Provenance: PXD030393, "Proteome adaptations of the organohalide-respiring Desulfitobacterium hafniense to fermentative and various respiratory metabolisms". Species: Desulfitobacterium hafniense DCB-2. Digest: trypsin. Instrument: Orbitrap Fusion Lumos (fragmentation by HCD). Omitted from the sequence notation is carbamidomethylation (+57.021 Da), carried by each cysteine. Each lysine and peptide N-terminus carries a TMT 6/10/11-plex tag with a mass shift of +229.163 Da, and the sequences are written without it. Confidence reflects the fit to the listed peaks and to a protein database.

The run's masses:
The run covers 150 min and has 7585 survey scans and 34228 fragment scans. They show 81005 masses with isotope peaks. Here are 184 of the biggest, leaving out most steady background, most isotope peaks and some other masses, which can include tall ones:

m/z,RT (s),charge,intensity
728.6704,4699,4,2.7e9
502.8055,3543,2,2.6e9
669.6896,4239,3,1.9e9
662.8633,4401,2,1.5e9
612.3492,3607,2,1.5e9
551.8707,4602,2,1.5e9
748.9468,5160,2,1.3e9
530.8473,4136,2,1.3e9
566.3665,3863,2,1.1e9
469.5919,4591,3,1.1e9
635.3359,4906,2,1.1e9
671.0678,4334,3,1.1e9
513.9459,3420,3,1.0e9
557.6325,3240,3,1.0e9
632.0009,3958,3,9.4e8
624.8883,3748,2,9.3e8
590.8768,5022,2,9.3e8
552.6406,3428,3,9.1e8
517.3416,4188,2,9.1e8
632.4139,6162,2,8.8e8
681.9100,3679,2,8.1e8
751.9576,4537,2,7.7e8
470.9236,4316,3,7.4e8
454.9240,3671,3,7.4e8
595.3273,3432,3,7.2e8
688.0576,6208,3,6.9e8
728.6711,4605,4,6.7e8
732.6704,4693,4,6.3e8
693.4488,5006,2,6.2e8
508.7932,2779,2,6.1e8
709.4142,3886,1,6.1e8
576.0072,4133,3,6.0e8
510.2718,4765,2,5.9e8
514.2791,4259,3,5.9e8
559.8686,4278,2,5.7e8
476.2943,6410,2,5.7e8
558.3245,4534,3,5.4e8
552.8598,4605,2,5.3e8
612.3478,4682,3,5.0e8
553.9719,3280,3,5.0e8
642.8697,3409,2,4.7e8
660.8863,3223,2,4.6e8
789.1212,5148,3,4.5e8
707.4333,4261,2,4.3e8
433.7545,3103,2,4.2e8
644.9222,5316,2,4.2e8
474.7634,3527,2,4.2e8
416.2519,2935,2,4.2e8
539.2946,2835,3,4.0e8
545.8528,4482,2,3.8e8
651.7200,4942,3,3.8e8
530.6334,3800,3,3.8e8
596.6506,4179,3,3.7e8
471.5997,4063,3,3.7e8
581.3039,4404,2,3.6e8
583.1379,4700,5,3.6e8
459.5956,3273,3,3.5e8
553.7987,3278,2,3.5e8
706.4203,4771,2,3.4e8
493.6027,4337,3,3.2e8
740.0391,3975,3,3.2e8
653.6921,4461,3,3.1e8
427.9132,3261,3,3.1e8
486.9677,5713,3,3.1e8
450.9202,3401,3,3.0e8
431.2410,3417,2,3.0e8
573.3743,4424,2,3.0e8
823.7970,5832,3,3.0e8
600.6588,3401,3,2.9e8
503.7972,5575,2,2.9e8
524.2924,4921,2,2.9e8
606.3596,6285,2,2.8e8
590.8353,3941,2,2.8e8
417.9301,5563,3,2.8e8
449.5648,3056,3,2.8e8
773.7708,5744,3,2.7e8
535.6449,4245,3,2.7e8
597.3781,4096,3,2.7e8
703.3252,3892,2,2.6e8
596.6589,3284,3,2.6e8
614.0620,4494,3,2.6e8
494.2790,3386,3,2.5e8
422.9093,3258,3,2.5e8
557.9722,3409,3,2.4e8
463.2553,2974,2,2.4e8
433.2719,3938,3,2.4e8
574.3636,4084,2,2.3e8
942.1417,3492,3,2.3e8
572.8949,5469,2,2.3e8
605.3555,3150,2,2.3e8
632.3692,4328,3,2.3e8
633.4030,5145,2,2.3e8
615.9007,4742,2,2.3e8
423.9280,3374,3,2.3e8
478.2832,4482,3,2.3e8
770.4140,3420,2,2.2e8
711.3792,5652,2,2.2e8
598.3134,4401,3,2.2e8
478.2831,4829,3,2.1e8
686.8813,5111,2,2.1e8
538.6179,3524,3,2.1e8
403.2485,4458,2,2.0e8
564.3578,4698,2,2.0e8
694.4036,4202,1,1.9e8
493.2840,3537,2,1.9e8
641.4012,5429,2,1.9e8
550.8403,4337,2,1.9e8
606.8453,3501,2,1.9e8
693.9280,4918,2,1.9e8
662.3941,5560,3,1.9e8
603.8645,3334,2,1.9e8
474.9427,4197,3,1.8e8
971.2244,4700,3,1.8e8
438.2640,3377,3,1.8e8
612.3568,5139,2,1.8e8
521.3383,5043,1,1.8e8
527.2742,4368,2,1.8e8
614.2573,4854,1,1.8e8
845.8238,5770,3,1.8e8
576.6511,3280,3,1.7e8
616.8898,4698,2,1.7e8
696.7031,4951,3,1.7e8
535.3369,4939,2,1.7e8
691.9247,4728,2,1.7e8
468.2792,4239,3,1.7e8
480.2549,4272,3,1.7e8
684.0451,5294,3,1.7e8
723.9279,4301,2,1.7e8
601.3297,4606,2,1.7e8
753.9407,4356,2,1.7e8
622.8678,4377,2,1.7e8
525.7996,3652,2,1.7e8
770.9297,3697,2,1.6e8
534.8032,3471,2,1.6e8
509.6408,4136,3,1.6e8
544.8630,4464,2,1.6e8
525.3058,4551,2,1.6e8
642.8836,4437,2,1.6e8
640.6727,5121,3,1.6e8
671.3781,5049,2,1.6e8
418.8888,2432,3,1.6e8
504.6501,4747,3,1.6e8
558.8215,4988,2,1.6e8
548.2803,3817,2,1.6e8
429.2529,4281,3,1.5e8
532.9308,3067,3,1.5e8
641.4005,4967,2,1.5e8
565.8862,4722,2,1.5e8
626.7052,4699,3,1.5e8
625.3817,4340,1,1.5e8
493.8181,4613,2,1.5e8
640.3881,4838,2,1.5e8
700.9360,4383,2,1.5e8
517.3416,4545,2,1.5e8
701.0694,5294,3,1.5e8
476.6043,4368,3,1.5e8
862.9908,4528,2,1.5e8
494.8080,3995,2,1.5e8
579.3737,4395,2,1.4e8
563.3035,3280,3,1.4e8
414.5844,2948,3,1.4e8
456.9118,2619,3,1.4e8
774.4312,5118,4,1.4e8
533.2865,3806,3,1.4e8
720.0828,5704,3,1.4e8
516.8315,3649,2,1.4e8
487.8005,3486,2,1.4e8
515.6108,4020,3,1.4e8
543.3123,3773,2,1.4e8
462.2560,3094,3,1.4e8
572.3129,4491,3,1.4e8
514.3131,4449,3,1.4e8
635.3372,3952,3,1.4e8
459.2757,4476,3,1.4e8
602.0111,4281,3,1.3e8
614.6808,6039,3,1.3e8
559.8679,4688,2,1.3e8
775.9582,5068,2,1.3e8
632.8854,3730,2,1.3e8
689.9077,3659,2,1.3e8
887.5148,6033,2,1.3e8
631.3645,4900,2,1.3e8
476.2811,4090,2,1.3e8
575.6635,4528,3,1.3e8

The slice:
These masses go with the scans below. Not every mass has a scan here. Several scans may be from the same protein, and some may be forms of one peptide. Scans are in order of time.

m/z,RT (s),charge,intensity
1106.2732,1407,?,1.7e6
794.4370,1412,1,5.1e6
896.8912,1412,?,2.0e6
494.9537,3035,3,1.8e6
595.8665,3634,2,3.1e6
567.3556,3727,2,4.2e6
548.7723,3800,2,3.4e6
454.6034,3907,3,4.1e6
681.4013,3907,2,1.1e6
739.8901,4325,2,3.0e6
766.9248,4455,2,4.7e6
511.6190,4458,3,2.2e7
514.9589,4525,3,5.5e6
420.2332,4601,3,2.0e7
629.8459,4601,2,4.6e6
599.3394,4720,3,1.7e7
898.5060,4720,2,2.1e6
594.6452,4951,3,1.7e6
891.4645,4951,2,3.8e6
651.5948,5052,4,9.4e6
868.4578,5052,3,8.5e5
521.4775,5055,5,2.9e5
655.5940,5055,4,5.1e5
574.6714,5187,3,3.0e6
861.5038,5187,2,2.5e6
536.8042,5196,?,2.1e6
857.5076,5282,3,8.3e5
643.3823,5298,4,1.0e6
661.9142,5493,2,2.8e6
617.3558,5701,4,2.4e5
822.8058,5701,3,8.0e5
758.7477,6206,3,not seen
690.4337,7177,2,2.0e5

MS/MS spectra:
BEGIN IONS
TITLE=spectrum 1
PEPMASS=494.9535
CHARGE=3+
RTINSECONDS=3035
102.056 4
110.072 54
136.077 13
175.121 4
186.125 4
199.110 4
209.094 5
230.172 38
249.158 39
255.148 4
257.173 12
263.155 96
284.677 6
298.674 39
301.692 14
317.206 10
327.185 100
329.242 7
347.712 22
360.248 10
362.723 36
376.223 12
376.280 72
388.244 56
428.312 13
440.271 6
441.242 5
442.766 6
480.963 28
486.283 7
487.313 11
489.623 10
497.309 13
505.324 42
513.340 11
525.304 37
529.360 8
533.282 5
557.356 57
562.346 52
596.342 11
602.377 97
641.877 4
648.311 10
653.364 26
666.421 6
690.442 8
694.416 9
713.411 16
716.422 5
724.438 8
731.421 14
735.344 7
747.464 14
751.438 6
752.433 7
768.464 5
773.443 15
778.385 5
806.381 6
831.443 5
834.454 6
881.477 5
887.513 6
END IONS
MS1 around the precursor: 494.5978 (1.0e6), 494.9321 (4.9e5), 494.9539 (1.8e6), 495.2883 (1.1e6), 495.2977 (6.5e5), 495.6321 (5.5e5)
Annotation:
imm E	102.056
imm H	110.072
whole tag	230.172
b3++	263.155
b4++	298.674
y3++	301.692
b1	317.206
b5++	327.185
a2	360.248
y1	376.280
b2	388.244
b7++	441.242
y2-H2O	487.313
a3	497.309
y2	505.324
b3	525.304
b4	596.342
y3	602.377
b5	653.364
y4-H2O	713.411
a6	724.438
y4	731.421
b6	752.433
b7	881.477
y6	887.513
Peptide: SAHAGVEPEK, probability 99%

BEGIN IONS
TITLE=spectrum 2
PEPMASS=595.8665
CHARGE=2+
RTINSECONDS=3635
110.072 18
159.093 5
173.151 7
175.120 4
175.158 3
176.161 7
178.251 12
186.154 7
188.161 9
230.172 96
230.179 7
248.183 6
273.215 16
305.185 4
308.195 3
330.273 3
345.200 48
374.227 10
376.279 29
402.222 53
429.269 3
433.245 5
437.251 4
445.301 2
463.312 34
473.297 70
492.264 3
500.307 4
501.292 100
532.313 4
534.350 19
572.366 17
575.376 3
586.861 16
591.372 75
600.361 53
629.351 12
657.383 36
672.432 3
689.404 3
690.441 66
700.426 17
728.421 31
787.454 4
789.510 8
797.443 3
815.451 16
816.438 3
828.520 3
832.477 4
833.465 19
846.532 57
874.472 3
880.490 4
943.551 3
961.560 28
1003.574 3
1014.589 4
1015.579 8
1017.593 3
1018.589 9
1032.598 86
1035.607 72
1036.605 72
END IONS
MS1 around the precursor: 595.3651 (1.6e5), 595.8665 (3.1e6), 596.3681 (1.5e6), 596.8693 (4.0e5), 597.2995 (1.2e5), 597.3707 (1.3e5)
Annotation:
whole tag	230.172
b1	345.200
a2	374.227
y1	376.279
b2	402.222
y2-H2O	445.301
y2	463.312
a3	473.297
b3	501.292
y3	534.350
a4	572.366
precursor-H2O++	586.861
y4	591.372
b4	600.361
b5	657.383
y5-H2O	672.432
y5	690.441
a6	700.426
b6	728.421
a7	787.454
y6	789.510
b7-H2O	797.443
b7	815.451
y7-H2O	828.520
y7	846.532
Peptide: DGVVGASK, probability 99%

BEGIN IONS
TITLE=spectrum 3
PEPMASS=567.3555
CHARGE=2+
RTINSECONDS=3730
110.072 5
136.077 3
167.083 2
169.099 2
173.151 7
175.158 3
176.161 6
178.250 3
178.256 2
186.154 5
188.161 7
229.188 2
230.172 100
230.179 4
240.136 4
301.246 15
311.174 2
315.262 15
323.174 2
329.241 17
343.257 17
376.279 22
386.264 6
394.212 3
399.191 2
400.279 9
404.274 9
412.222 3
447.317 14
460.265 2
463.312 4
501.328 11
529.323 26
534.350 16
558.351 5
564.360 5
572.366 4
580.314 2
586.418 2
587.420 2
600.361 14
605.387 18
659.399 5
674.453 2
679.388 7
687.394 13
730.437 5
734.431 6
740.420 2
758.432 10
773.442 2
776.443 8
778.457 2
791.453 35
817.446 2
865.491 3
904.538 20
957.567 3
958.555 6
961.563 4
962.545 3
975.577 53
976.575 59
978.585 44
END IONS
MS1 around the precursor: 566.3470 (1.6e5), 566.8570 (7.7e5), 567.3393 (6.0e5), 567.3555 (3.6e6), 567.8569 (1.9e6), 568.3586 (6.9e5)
Annotation:
whole tag	230.172
a1	315.262
b1	343.257
y1	376.279
b2	400.279
y2	447.317
a3	501.328
b3	529.323
y3	534.350
precursor-H2O++	558.351
a4	572.366
b4	600.361
y4	605.387
a5	659.399
b5	687.394
a6	730.437
y5	734.431
b6-H2O	740.420
b6	758.432
y6-H2O	773.442
y6	791.453
Peptide: LGEASAK, probability 90%

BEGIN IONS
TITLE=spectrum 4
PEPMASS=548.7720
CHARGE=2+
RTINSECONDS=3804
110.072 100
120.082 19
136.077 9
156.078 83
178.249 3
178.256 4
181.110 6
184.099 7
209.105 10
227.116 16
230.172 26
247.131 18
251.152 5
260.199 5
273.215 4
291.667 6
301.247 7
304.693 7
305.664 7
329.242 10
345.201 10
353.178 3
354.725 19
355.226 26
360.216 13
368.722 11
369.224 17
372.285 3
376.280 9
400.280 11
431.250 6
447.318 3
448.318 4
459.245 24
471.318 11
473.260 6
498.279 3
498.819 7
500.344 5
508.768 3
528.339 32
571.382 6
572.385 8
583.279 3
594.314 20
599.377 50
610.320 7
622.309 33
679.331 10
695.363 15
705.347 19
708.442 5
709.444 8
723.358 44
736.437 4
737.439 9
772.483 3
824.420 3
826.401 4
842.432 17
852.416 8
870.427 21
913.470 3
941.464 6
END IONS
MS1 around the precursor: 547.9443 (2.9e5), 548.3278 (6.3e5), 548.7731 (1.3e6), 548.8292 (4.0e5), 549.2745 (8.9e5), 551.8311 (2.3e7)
Annotation:
imm H	110.072
imm F	120.082
imm Y	136.077
y1	156.078
y2-H2O	209.105
y2	227.116
whole tag	230.172
b1	345.201
a2	431.250
b2	459.245
a3	594.314
b3	622.309
a4	695.363
b4-H2O	705.347
b4	723.358
a5	842.432
b5-H2O	852.416
b5	870.427
a6	913.470
b6	941.464
Peptide: DNYTFAH, probability 98%

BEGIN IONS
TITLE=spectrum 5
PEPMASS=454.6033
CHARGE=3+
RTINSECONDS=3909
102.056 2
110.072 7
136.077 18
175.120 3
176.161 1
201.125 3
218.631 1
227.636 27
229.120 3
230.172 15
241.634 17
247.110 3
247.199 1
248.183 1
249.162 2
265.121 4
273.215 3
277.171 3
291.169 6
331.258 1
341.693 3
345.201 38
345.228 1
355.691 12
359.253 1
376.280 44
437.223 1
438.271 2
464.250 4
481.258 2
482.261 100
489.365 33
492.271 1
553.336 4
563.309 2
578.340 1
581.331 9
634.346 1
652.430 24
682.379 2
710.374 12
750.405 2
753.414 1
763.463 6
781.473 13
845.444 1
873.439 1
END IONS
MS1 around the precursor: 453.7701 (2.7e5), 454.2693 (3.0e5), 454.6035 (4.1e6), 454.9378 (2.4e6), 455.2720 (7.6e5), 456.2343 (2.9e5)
Annotation:
imm E	102.056
imm H	110.072
imm Y	136.077
internal VE-CO	201.125
internal VE	229.120
whole tag	230.172
b2++	241.634
b3++	291.169
b1	345.201
b4++	355.691
y1-NH3	359.253
y1	376.280
b5++	437.223
b2-H2O	464.250
b2	482.261
y2	489.365
a3	553.336
b3	581.331
y3	652.430
a4	682.379
b4	710.374
y4-H2O	763.463
y4	781.473
a5	845.444
b5	873.439
Peptide: DHVEYLK, probability 99%

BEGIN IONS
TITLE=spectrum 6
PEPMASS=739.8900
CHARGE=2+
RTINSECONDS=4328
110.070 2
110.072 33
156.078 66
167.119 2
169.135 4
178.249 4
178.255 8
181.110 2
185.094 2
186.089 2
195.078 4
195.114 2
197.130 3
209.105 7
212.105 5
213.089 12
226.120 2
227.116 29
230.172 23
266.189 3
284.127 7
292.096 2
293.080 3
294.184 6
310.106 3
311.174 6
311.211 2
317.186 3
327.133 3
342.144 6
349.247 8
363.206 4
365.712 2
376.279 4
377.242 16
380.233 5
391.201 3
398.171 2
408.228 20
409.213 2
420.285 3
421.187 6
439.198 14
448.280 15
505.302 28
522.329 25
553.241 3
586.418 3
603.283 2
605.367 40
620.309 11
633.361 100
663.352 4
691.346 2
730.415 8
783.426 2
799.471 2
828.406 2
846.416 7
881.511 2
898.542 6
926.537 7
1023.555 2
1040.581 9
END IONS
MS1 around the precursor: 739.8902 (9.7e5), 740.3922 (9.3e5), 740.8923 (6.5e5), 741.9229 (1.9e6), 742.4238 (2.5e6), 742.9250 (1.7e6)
Annotation:
imm H	110.072
y1	156.078
internal PP-CO	167.119
internal PV-CO	169.135
internal PD-CO	185.094
internal GQ	186.089
internal PP	195.114
internal PV	197.130
y2-H2O	209.105
internal NP	212.105
internal PD	213.089
internal QP	226.120
y2	227.116
whole tag	230.172
internal PDA	284.127
internal PPV	294.184
internal PVN	311.174
internal NPD	327.133
y3	342.144
a1	349.247
b1	377.242
internal NPDA	398.171
internal PPVN	408.228
a2	420.285
y4-H2O	421.187
y4	439.198
b2	448.280
b3	505.302
y5	553.241
a4	605.367
internal PPVNPD	620.309
b4	633.361
b5	730.415
y8-H2O	828.406
y8	846.416
a7	898.542
b7	926.537
b8-NH3	1023.555
b8	1040.581
Peptide: FAGQPPVNPDAH, probability 99%

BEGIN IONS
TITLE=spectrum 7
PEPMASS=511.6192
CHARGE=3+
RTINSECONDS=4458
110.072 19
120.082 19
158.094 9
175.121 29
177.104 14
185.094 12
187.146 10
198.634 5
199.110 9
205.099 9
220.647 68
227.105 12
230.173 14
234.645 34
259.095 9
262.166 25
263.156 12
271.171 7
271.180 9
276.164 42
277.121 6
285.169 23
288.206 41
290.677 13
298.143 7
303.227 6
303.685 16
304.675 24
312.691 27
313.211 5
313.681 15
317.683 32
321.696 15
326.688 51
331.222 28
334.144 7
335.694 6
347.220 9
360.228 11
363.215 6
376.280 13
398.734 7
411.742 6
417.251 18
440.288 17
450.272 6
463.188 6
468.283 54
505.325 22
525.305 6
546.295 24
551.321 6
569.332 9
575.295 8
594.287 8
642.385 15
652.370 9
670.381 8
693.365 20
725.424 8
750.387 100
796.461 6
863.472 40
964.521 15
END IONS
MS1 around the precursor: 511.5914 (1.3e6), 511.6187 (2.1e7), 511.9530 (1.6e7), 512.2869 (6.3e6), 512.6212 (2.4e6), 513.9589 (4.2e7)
Annotation:
imm H	110.072
imm F	120.082
y1-NH3	158.094
y1	175.121
internal GF-CO	177.104
internal GF	205.099
whole tag	230.173
b2++	234.645
internal EE	259.095
y2-NH3	271.180
b3-H2O++	276.164
internal FE	277.121
b3++	285.169
y2	288.206
a1	303.227
b4-H2O++	326.688
b1	331.222
internal GFE	334.144
b4++	335.694
b6-H2O++	411.742
y3	417.251
a2	440.288
b2-H2O	450.272
internal GFEE	463.188
b2	468.283
y4	546.295
b3-H2O	551.321
b3	569.332
a4	642.385
b4-H2O	652.370
b4	670.381
y5	693.365
y6	750.387
y7	863.472
y8	964.521
Peptide: THTTLGFEELR, probability 99%

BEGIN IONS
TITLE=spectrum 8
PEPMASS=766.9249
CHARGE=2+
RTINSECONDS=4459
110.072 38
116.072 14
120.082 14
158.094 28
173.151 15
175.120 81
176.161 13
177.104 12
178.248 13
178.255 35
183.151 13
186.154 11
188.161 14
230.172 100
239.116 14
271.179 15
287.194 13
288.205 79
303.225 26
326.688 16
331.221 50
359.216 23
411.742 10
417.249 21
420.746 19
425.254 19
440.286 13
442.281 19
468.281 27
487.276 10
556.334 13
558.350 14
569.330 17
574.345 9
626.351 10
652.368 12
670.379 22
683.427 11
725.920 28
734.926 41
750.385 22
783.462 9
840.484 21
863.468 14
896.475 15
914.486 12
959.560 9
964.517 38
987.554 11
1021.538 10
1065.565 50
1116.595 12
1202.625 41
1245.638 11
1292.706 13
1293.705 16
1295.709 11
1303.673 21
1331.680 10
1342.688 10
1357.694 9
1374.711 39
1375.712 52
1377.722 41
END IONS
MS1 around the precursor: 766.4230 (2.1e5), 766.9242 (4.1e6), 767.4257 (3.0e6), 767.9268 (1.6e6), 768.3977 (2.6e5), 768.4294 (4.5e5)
The same neutral mass as scan 7, at another charge and at about the same time. The peaks in common include scan 7's b3, b4, y1, y2, y3, y6, y7 and y8.
Annotation:
imm H	110.072
imm F	120.082
y1-NH3	158.094
y1	175.120
whole tag	230.172
internal HT	239.116
y2-NH3	271.179
y2	288.205
a1	303.225
b1	331.221
b6-H2O++	411.742
y3	417.249
b6++	420.746
a2	440.286
b2	468.281
b3	569.330
b4-H2O	652.368
b4	670.379
y6	750.385
b5	783.462
b6	840.484
y7	863.468
a7	959.560
y8	964.517
b7	987.554
y9	1065.565
b8	1116.595
y10	1202.625
b9	1245.638
Peptide: THTTLGFEELR, probability 99%

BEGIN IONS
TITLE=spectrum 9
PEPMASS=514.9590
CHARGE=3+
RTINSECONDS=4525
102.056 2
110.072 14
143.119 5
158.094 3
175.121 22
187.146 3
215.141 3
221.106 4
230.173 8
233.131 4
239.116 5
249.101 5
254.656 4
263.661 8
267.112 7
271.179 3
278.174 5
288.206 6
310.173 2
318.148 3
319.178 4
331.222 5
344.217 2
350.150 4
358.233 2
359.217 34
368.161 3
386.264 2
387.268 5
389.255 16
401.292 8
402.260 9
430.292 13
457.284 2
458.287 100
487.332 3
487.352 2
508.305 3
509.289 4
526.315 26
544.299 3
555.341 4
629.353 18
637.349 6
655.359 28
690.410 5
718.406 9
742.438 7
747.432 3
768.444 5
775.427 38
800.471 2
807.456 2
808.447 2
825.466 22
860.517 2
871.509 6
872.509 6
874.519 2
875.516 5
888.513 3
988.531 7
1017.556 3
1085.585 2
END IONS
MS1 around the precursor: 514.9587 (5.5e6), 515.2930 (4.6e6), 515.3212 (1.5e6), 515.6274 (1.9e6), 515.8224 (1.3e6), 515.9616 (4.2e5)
Annotation:
imm E	102.056
imm H	110.072
y1-NH3	158.094
y1	175.121
internal TL-CO	187.146
internal TL	215.141
internal HT-H2O	221.106
whole tag	230.173
internal HT	239.116
internal EH-H2O	249.101
y4-H2O++	254.656
y4++	263.661
internal EH	267.112
y2-NH3	271.179
y2	288.206
internal PYG	318.148
y5-H2O++	319.178
a1	331.222
internal EHT-H2O	350.150
b1	359.217
internal EHT	368.161
y3	389.255
a2	430.292
b2	458.287
y4-H2O	508.305
y4-NH3	509.289
y4	526.315
b3	555.341
y5-H2O	637.349
y5	655.359
a4	690.410
b4	718.406
a5	747.432
y6	768.444
b5	775.427
y7-H2O	807.456
y7-NH3	808.447
y7	825.466
a6	860.517
b6	888.513
y8	988.531
b7	1017.556
y9	1085.585
Peptide: EVPYGIEHTLR, probability 99%

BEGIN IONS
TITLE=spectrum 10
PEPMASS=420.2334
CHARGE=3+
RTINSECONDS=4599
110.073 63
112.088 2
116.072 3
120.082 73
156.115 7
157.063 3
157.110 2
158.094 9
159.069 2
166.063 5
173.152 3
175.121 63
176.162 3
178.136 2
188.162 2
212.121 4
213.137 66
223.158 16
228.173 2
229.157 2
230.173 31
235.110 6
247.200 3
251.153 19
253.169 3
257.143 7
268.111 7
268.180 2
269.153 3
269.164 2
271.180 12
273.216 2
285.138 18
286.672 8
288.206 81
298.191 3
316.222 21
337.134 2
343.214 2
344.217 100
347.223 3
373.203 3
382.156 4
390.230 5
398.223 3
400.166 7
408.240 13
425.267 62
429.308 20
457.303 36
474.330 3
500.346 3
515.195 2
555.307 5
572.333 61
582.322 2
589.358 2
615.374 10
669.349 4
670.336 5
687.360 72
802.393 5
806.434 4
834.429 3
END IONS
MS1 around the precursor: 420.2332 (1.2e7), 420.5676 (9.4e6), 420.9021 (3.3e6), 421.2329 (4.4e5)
Annotation:
imm H	110.073
imm R-NH3	112.088
imm F	120.082
y1-H2O	157.110
y1-NH3	158.094
y1	175.121
y3++	213.137
internal HL-CO	223.158
whole tag	230.173
internal HL	251.153
internal FH-CO	257.143
y2-NH3	271.180
internal FH	285.138
y4++	286.672
y2	288.206
a1	316.222
b1	344.217
internal FHL	398.223
internal DFH	400.166
y3-NH3	408.240
y3	425.267
a2	429.308
b2	457.303
internal DDFH	515.195
b3-NH3	555.307
b3	572.333
b4-H2O	669.349
b4-NH3	670.336
b4	687.360
y6	802.393
a5	806.434
b5	834.429
Peptide: NLDDFHLR, probability 99%

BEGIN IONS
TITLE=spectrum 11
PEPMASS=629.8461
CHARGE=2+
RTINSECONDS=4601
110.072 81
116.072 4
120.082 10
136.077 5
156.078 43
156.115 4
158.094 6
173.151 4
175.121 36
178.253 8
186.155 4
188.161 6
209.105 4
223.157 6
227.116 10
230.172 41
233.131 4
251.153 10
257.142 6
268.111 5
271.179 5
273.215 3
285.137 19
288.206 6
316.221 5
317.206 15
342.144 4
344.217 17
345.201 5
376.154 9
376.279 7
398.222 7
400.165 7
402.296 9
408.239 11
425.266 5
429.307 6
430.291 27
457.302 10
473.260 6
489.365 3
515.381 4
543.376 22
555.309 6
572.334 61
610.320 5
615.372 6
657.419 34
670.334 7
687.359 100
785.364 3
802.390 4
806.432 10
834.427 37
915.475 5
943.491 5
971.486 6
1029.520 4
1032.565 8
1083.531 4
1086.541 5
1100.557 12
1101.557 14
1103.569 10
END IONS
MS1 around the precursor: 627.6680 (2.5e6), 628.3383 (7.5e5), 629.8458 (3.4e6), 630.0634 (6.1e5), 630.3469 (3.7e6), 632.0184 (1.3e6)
Same neutral mass as scan 10, in a different charge state and at about the same time. Recurring here: that scan's b2, b3, b4, b5, y1, y2, y3 and y6.
Annotation:
imm H	110.072
imm F	120.082
y1-NH3	158.094
y1	175.121
internal HL-CO	223.157
whole tag	230.172
internal HL	251.153
internal FH-CO	257.142
y2-NH3	271.179
internal FH	285.137
y2	288.206
a1	316.221
b1	344.217
internal FHL	398.222
internal DFH	400.165
y3-NH3	408.239
y3	425.266
a2	429.307
b2	457.302
y4-NH3	555.309
b3	572.334
b4-NH3	670.334
b4	687.359
y6-NH3	785.364
y6	802.390
a5	806.432
b5	834.427
y7	915.475
a6	943.491
b6	971.486
Peptide: NLDDFHLR, probability 99%

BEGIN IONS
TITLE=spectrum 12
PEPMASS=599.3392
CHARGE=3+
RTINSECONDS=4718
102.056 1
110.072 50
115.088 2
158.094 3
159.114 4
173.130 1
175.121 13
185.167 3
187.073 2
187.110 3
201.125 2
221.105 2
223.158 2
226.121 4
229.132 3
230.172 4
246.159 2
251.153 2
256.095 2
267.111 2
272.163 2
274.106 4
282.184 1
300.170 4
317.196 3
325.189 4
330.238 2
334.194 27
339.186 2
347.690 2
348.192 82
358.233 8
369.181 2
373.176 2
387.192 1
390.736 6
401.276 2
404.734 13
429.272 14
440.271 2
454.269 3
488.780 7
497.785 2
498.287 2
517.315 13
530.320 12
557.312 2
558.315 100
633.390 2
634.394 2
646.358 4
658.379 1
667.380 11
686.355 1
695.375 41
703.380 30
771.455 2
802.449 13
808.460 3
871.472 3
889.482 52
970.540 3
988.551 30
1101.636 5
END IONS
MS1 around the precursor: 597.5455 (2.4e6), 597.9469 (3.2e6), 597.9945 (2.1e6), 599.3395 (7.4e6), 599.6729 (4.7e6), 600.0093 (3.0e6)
Annotation:
imm E	102.056
imm H	110.072
y1-NH3	158.094
internal VS-CO	159.114
internal SL-CO	173.130
y1	175.121
internal GE	187.073
internal VS	187.110
internal SL	201.125
internal HL-CO	223.158
y2-NH3	229.132
whole tag	230.172
y2	246.159
internal HL	251.153
internal GES-H2O	256.095
internal EH	267.111
internal SLA	272.163
internal GES	274.106
y3-NH3	300.170
y3	317.196
a1	330.238
b4-H2O++	339.186
b4++	348.192
b1	358.233
internal SVGE	373.176
internal GESL	387.192
a2	401.276
b5++	404.734
b2	429.272
b6++	454.269
b7-H2O++	488.780
b7++	497.785
b7++ M+1	498.287
y5	517.315
a3	530.320
b3	558.315
y6	646.358
a4	667.380
y7-NH3	686.355
b4	695.375
y7	703.380
y8	802.449
b5	808.460
y9-H2O	871.472
y9	889.482
y10-H2O	970.540
y10	988.551
y11	1101.636
Peptide: QAEHLVSVGESLAAR, probability 99%

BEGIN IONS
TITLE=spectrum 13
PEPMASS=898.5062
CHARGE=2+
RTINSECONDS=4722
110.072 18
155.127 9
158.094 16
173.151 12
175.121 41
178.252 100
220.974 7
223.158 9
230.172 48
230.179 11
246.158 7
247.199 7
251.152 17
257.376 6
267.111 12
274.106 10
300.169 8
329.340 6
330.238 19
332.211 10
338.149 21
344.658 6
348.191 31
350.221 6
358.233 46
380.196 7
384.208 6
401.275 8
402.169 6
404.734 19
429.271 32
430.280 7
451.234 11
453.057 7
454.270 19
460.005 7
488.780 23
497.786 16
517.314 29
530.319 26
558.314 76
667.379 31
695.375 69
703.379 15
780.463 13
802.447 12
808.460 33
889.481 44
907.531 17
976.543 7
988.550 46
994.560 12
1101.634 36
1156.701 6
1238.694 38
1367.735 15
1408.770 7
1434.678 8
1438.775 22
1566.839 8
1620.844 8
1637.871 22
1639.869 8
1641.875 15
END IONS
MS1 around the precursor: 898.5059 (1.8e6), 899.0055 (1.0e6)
The same neutral mass as scan 12, in a different charge state and at about the same time. Shared peaks include that scan's y1, y2, y5, y7, y8, y9, y10 and y11.
Annotation:
imm H	110.072
y1-NH3	158.094
y1	175.121
internal HL-CO	223.158
whole tag	230.172
y2	246.158
internal HL	251.152
internal EH	267.111
internal GES	274.106
y3-NH3	300.169
a1	330.238
internal AEH	338.149
internal HLV	350.221
b1	358.233
internal EHL	380.196
a2	401.275
b2	429.271
y4	430.280
internal AEHL	451.234
b7-H2O++	488.780
b7++	497.786
y5	517.314
a3	530.319
b3	558.314
a4	667.379
b4	695.375
y7	703.379
a5	780.463
y8	802.447
b5	808.460
y9	889.481
b6	907.531
b7-H2O	976.543
y10	988.550
b7	994.560
y11	1101.634
y12	1238.694
y13	1367.735
y14	1438.775
Peptide: QAEHLVSVGESLAAR, probability 99%

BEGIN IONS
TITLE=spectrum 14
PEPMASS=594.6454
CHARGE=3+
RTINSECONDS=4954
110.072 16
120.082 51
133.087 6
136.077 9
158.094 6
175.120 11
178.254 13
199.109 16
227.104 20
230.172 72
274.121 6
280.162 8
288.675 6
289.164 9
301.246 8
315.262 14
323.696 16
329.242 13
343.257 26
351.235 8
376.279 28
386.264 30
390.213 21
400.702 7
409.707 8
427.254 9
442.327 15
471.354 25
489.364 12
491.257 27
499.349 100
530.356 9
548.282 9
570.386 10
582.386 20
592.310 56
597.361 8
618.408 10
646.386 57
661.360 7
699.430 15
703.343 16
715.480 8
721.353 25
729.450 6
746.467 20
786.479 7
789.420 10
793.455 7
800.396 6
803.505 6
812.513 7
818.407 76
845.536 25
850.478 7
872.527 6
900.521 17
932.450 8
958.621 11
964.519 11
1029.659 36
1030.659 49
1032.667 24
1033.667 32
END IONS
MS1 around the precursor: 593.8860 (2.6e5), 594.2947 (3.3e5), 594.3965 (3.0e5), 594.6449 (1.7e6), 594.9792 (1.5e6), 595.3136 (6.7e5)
Annotation:
imm F	120.082
y1-NH3	158.094
y1	175.120
internal PE-CO	199.109
internal PE	227.104
whole tag	230.172
y3	289.164
a1	301.246
b1	329.242
b2	386.264
y4	390.213
y8-H2O++	400.702
y8++	409.707
a3	471.354
y5	491.257
b3	499.349
b4-CH4SO	582.386
y6	592.310
b4	646.386
y7-H2O	703.343
y7	721.353
b6-CH4SO	786.479
b5	793.455
y8-H2O	800.396
y8	818.407
b6	850.478
b7-CH4SO	900.521
y9	932.450
b7	964.519
Peptide: VGIM(ox)FGNPETTTGGR, probability 99%

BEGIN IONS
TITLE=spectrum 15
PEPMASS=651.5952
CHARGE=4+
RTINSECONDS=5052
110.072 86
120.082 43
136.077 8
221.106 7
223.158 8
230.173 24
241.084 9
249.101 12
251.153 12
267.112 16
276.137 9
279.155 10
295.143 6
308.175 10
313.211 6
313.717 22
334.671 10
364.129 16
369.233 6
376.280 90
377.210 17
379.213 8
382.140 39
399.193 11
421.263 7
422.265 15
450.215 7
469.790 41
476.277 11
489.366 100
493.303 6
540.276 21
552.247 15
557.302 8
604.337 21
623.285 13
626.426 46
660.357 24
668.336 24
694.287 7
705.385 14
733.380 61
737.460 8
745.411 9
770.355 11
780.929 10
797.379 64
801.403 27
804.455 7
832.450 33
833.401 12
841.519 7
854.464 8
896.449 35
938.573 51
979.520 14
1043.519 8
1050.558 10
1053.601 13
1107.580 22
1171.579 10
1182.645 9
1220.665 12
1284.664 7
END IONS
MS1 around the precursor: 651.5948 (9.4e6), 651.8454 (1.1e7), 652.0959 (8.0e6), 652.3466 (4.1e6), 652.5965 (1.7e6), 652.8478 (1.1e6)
Annotation:
imm H	110.072
imm F	120.082
imm Y	136.077
internal LH-CO	223.158
whole tag	230.173
internal HE-H2O	249.101
internal LH	251.153
internal HE	267.112
internal FAG	276.137
internal GLH	308.175
y3++	313.717
internal HED-H2O	364.129
y4-NH3++	369.233
y1	376.280
b1	377.210
internal QHL	379.213
internal HED	382.140
y5++	421.263
internal PSQH	450.215
y6++	469.790
b2-CH4SO	476.277
y2	489.366
b2	540.276
b3-CH4SO	604.337
y3	626.426
y9++	660.357
b3	668.336
b4-CH4SO	733.380
y4-NH3	737.460
y11++	745.411
y12++	780.929
b4	797.379
b5-CH4SO	832.450
b12++	833.401
y5	841.519
y13++	854.464
b5	896.449
y6	938.573
b6-CH4SO	979.520
b6	1043.519
b7-CH4SO	1050.558
y7	1053.601
b8-CH4SO	1107.580
b8	1171.579
y8	1182.645
b9-CH4SO	1220.665
b9	1284.664
Peptide: M(ox)YQEVFAGLHEDPSQHLK, probability 99%

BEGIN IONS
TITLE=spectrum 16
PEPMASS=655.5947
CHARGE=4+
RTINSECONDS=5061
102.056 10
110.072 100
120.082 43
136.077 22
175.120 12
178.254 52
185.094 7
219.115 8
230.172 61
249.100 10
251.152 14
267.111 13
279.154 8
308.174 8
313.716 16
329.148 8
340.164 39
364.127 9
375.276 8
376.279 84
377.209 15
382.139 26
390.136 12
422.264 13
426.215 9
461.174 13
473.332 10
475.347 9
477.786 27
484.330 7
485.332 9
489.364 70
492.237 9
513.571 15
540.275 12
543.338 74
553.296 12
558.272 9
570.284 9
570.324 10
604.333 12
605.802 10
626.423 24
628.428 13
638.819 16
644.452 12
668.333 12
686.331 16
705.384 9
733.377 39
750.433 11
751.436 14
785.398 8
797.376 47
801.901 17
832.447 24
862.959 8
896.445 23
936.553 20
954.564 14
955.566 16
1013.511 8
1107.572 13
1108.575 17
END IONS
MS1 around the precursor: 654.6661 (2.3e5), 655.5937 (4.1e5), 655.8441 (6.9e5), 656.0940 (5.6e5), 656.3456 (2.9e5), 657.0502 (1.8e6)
Relative to scan 15, the neutral mass is about 16.00 Da heavier. Shared peaks include that scan's b2, b3, b4, b5, y1, y2, y3 and y3++. Shifted by that mass, divided by the ion's charge: that scan's y6 to 954.564, y6++ to 477.786.
Annotation:
imm E	102.056
imm H	110.072
imm F	120.082
imm Y	136.077
internal FA	219.115
whole tag	230.172
internal HE-H2O	249.100
internal LH	251.152
internal HE	267.111
internal GLH	308.174
y3++	313.716
internal P(ox)SQ	329.148
internal HED-H2O	364.127
y1	376.279
b1	377.209
internal HED	382.139
y6++	477.786
y2	489.364
b2	540.275
b3-CH4SO	604.333
y3	626.423
b3	668.333
b4-CH4SO	733.377
b4	797.376
b5-CH4SO	832.447
b5	896.445
y6-H2O	936.553
y6	954.564
y6 M+1	955.566
b8-CH4SO	1107.572
b8-CH4SO M+1	1108.575
Peptide: M(ox)YQEVFAGLHEDP(ox)SQHLK, probability 70%

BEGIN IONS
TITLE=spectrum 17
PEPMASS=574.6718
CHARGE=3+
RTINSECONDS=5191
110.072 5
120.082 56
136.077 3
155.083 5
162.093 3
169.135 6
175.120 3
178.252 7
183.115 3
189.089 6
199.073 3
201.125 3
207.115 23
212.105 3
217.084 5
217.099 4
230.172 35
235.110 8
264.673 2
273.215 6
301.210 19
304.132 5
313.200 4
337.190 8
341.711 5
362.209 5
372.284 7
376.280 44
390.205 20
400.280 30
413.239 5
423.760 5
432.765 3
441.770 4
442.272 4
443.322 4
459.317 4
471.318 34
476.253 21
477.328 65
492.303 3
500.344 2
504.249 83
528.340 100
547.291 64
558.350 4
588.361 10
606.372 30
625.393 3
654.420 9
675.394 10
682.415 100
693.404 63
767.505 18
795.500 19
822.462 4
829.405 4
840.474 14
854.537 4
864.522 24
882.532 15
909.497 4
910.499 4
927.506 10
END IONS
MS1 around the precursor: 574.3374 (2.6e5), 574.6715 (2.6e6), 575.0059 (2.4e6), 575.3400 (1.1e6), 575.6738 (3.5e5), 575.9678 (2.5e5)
Annotation:
imm F	120.082
internal GP	155.083
internal LS-H2O	183.115
internal SE-CO	189.089
internal SE-H2O	199.073
internal LS	201.125
internal SF-CO	207.115
internal GPG	212.105
internal SE	217.084
internal SF-H2O	217.099
whole tag	230.172
internal SF	235.110
a1	273.215
b1	301.210
a2	372.284
y1	376.280
b2	400.280
a3	443.322
y2-H2O	459.317
b3	471.318
y2	477.328
a4	500.344
b4	528.340
y3-H2O	588.361
y3	606.372
b5	625.393
a6	654.420
y4-H2O	675.394
b6	682.415
y4	693.404
a7	767.505
b7	795.500
y5-H2O	822.462
y5	840.474
a8	854.537
b8-H2O	864.522
b8	882.532
y6-H2O	909.497
y6-H2O M+1	910.499
y6	927.506
Peptide: AVAGPGLSFSETK, probability 99%

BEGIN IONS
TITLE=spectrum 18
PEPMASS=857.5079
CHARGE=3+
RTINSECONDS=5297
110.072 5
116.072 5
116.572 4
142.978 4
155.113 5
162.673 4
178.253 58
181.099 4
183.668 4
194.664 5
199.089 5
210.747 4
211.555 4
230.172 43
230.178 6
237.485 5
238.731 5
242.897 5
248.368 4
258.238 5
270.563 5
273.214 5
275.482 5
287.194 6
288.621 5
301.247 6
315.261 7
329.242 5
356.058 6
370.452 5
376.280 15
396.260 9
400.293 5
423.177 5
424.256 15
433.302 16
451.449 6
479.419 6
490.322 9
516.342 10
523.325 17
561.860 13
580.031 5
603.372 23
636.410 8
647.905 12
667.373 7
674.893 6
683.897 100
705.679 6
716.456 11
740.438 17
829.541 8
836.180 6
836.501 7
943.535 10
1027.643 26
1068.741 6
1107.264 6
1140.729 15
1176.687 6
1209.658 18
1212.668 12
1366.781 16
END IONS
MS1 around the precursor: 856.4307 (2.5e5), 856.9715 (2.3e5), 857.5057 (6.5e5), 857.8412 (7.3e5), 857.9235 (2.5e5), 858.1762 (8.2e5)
Annotation:
imm H	110.072
whole tag	230.172
b1	287.194
y1	376.280
a2	396.260
b2	424.256
y2	433.302
y3-CH4SO	516.342
b3	523.325
b6++	561.860
y4-CH4SO	603.372
b4	636.410
y4	667.373
b8-H2O++	674.893
b8++	683.897
y5-CH4SO	716.456
b9++	740.438
y6-CH4SO	829.541
precursor-CH4SO+++	836.180
y8-CH4SO	1027.643
y9-CH4SO	1140.729
b8	1366.781
Peptide: GHVIKEEDIPTLLSM(ox)GK, probability 99%

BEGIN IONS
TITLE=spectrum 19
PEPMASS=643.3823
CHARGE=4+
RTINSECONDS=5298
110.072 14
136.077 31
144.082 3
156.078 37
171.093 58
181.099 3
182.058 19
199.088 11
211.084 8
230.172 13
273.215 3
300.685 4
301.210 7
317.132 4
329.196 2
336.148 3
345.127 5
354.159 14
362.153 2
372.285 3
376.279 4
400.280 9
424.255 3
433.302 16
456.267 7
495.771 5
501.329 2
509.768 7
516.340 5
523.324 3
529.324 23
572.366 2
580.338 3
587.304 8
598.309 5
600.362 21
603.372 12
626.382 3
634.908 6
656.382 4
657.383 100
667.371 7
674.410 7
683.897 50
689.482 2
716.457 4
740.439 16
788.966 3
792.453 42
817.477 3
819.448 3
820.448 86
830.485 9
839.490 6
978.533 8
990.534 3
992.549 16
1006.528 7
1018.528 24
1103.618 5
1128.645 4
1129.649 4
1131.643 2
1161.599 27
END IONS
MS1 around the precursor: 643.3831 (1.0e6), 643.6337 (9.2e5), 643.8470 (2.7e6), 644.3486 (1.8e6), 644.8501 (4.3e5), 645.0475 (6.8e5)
The same neutral mass as scan 18, at another charge and at about the same time. Shared peaks include that scan's b2, b3, b8++, b9++, y1, y2 and y4.
Annotation:
imm H	110.072
whole tag	230.172
y1	376.279
b2	424.255
y2	433.302
b8+++	456.267
y3-CH4SO	516.340
b3	523.324
y3	580.338
y4-CH4SO	603.372
b7++	626.382
y4	667.371
b8++	683.897
y5-CH4SO	716.457
b9++	740.439
b10++	788.966
b11-H2O++	830.485
b11++	839.490
Peptide: GHVIKEEDIPTLLSM(ox)GK, probability 99%

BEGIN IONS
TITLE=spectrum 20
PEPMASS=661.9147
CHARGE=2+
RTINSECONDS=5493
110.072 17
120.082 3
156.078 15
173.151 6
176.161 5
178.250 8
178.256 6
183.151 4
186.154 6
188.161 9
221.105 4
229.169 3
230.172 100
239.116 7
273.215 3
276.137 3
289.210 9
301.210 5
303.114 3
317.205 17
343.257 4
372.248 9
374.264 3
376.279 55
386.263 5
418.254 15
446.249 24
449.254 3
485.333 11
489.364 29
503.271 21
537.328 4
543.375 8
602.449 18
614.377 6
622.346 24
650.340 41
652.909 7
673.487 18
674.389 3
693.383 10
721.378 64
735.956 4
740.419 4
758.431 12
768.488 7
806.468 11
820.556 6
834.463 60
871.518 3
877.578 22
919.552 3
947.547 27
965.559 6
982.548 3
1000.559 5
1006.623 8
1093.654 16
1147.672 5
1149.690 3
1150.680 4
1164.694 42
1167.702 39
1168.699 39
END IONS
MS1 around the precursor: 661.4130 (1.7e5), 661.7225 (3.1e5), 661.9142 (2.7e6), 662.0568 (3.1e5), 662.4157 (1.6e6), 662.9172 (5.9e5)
Annotation:
imm F	120.082
whole tag	230.172
internal GFA	276.137
a1	289.210
b1	317.205
y1	376.279
a2	418.254
b2	446.249
y2	489.364
b3	503.271
y3	602.449
a4	622.346
b4	650.340
precursor-H2O++	652.909
y4	673.487
a5	693.383
b5	721.378
a6	806.468
y5	820.556
b6	834.463
y6	877.578
a7	919.552
b7	947.547
y7	1006.623
Peptide: SEGFALIK, probability 99%

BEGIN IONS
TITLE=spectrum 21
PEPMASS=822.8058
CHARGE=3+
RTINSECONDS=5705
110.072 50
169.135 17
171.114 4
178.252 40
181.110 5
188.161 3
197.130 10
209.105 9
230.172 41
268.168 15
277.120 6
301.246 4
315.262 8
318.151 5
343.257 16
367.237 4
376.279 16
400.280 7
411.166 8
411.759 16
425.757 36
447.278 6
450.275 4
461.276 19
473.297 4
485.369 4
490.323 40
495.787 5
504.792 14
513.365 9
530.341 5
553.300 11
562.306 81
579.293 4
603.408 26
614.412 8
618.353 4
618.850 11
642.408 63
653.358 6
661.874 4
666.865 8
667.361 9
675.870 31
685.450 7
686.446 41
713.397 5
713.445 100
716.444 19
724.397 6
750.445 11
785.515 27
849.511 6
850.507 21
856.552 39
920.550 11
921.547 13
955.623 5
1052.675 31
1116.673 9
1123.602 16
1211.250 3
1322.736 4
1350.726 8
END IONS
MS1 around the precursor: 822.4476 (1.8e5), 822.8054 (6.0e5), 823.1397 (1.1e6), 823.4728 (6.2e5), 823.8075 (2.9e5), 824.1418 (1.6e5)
Annotation:
imm H	110.072
internal PV-CO	169.135
internal GL	171.114
internal AH-CO	181.110
internal PV	197.130
internal AH	209.105
whole tag	230.172
internal PVA	268.168
a1	315.262
internal AVM(ox)	318.151
b1	343.257
internal PVAV	367.237
y1	376.279
b2	400.280
internal HASD	411.166
b6++	425.757
b7++	461.276
y2-NH3	473.297
a3	485.369
y2	490.323
b8-H2O++	495.787
b8++	504.792
b3	513.365
b9-H2O++	553.300
b9++	562.306
y3	603.408
a4	614.412
b10++	618.850
b4	642.408
b11-H2O++	666.865
b11-NH3++	667.361
b11++	675.870
a5	685.450
y4-CH4SO	686.446
b5	713.445
b12++	724.397
y4	750.445
y5-CH4SO	785.515
y5	849.511
b6	850.507
y6-CH4SO	856.552
y6	920.550
b7	921.547
y7-CH4SO	955.623
y8-CH4SO	1052.675
y8	1116.673
b9	1123.602
a11	1322.736
b11	1350.726
Peptide: LGLEAHASDLNPVAVM(ox)INK, probability 99%

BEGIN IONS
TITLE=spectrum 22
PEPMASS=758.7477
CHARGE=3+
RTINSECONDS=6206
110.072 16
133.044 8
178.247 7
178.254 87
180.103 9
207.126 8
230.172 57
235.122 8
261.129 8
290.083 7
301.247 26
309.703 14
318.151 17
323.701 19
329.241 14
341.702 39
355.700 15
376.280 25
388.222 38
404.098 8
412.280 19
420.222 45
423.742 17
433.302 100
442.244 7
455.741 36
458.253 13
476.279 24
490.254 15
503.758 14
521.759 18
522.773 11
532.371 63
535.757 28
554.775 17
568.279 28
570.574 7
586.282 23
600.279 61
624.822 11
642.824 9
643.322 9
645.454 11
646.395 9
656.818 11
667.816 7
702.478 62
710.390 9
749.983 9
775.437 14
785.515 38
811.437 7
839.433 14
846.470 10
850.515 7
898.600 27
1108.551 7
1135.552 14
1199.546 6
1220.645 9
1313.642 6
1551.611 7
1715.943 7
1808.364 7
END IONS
Annotation:
imm H	110.072
imm C(cam)	133.044
internal PH-CO	207.126
whole tag	230.172
internal PH	235.122
internal LM(ox)	261.129
internal CE	290.083
a1	301.247
internal LM(ox)G	318.151
b1	329.241
b4++	355.700
y1	376.280
b2-CH4SO	412.280
b5++	420.222
y2	433.302
b6++	455.741
b2	476.279
y3	532.371
b7++	535.757
b8++	600.279
y4	645.454
b4-CH4SO	646.395
b9++	656.818
y5	702.478
b4	710.390
b5-CH4SO	775.437
y6-CH4SO	785.515
a5	811.437
b5	839.433
b6-CH4SO	846.470
y7-CH4SO	898.600
b8-CH4SO	1135.552
b8	1199.546
Peptide: VM(ox)PHEACEILM(ox)GLVGK, probability 99%

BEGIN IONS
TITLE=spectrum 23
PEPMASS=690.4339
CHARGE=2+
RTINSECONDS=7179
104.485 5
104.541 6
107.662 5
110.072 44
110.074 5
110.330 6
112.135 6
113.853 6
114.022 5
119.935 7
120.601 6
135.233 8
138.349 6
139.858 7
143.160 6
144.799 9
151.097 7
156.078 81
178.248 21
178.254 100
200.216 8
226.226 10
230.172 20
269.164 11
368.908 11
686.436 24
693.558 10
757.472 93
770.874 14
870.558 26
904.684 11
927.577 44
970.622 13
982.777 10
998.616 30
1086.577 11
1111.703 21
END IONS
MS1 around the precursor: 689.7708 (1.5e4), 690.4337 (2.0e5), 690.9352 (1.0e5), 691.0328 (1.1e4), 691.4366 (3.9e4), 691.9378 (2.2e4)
Annotation:
imm H	110.072
y1	156.078
whole tag	230.172
y2	269.164
b4	686.436
b5	757.472
b6	870.558
b7	927.577
a8	970.622
b8	998.616
b9	1111.703
Peptide: LETLAIGALLH, probability 99%

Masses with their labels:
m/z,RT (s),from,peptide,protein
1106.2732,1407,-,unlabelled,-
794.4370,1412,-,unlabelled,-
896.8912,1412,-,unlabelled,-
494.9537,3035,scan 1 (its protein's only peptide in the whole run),SAHAGVEPEK,Peptidase T-like protein (B8FSM2) (rests on one peptide)
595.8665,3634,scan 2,DGVVGASK,DUF1156 domain-containing protein (B8FV57)
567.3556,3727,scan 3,LGEASAK,recA
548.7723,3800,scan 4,DNYTFAH,Metal dependent phosphohydrolase (B8G020)
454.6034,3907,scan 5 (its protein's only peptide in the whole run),DHVEYLK,YCII-related (B8FPX8) (rests on one peptide)
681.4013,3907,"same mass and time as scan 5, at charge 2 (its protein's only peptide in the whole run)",DHVEYLK,YCII-related (B8FPX8) (rests on one peptide)
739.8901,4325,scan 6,FAGQPPVNPDAH,DUF1156 domain-containing protein (B8FV57)
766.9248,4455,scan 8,THTTLGFEELR,Metal dependent phosphohydrolase (B8G020)
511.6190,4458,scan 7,THTTLGFEELR,Metal dependent phosphohydrolase (B8G020)
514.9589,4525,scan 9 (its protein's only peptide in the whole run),EVPYGIEHTLR,Metal dependent phosphohydrolase (B8G1A2) (rests on one peptide)
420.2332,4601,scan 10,NLDDFHLR,Metal dependent phosphohydrolase (B8G020)
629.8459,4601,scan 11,NLDDFHLR,Metal dependent phosphohydrolase (B8G020)
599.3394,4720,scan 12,QAEHLVSVGESLAAR,UPF0210 protein Dhaf_1127 (B8FZW3)
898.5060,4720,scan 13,QAEHLVSVGESLAAR,UPF0210 protein Dhaf_1127 (B8FZW3)
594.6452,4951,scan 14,VGIM(ox)FGNPETTTGGR,recA
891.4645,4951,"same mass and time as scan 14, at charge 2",VGIM(ox)FGNPETTTGGR,recA
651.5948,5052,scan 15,M(ox)YQEVFAGLHEDPSQHLK,folE
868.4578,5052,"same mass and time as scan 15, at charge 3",M(ox)YQEVFAGLHEDPSQHLK,folE
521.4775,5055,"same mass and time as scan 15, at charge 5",M(ox)YQEVFAGLHEDPSQHLK,folE
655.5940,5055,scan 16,M(ox)YQEVFAGLHEDP(ox)SQHLK (uncertain),"folE, if the peptide is right"
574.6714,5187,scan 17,AVAGPGLSFSETK,Molybdopterin molybdenumtransferase (B8FWH4)
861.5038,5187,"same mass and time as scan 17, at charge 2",AVAGPGLSFSETK,Molybdopterin molybdenumtransferase (B8FWH4)
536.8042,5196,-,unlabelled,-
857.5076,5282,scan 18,GHVIKEEDIPTLLSM(ox)GK,Molybdopterin molybdenumtransferase (B8FWH4)
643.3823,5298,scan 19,GHVIKEEDIPTLLSM(ox)GK,Molybdopterin molybdenumtransferase (B8FWH4)
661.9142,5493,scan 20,SEGFALIK,folE
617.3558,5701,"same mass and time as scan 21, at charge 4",LGLEAHASDLNPVAVM(ox)INK,DUF1156 domain-containing protein (B8FV57)
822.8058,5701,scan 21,LGLEAHASDLNPVAVM(ox)INK,DUF1156 domain-containing protein (B8FV57)
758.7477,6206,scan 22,VM(ox)PHEACEILM(ox)GLVGK,Metal dependent phosphohydrolase (B8G020)
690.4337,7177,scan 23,LETLAIGALLH,Metal dependent phosphohydrolase (B8G020)

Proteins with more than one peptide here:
- Scans 2, 6 and 21: 3 peptides of DUF1156 domain-containing protein (Dhaf_0638, B8FV57). These scans cover residues 133-151, 160-171 and 831-838 of its 906 residues.
- Scans 3 and 14: 2 peptides of Protein RecA (recA, B8G068). These scans cover residues 29-35 and 200-214 of its 346 residues.
- Scans 4, 7, 8, 10, 11, 22 and 23: 5 peptides of Metal dependent phosphohydrolase (Dhaf_3058, B8G020). These scans cover residues 90-97, 124-130, 152-162, 190-200 and 260-275 of its 352 residues.
- Scans 15 and 20: 2 peptides of GTP cyclohydrolase 1 (folE, B8FYT0). These scans cover residues 36-53 and 177-184 of its 185 residues. Scan 16 may belong here too.
- Scans 17, 18 and 19: 2 peptides of Molybdopterin molybdenumtransferase (Dhaf_2761, B8FWH4). These scans cover residues 34-50 and 75-87 of its 340 residues.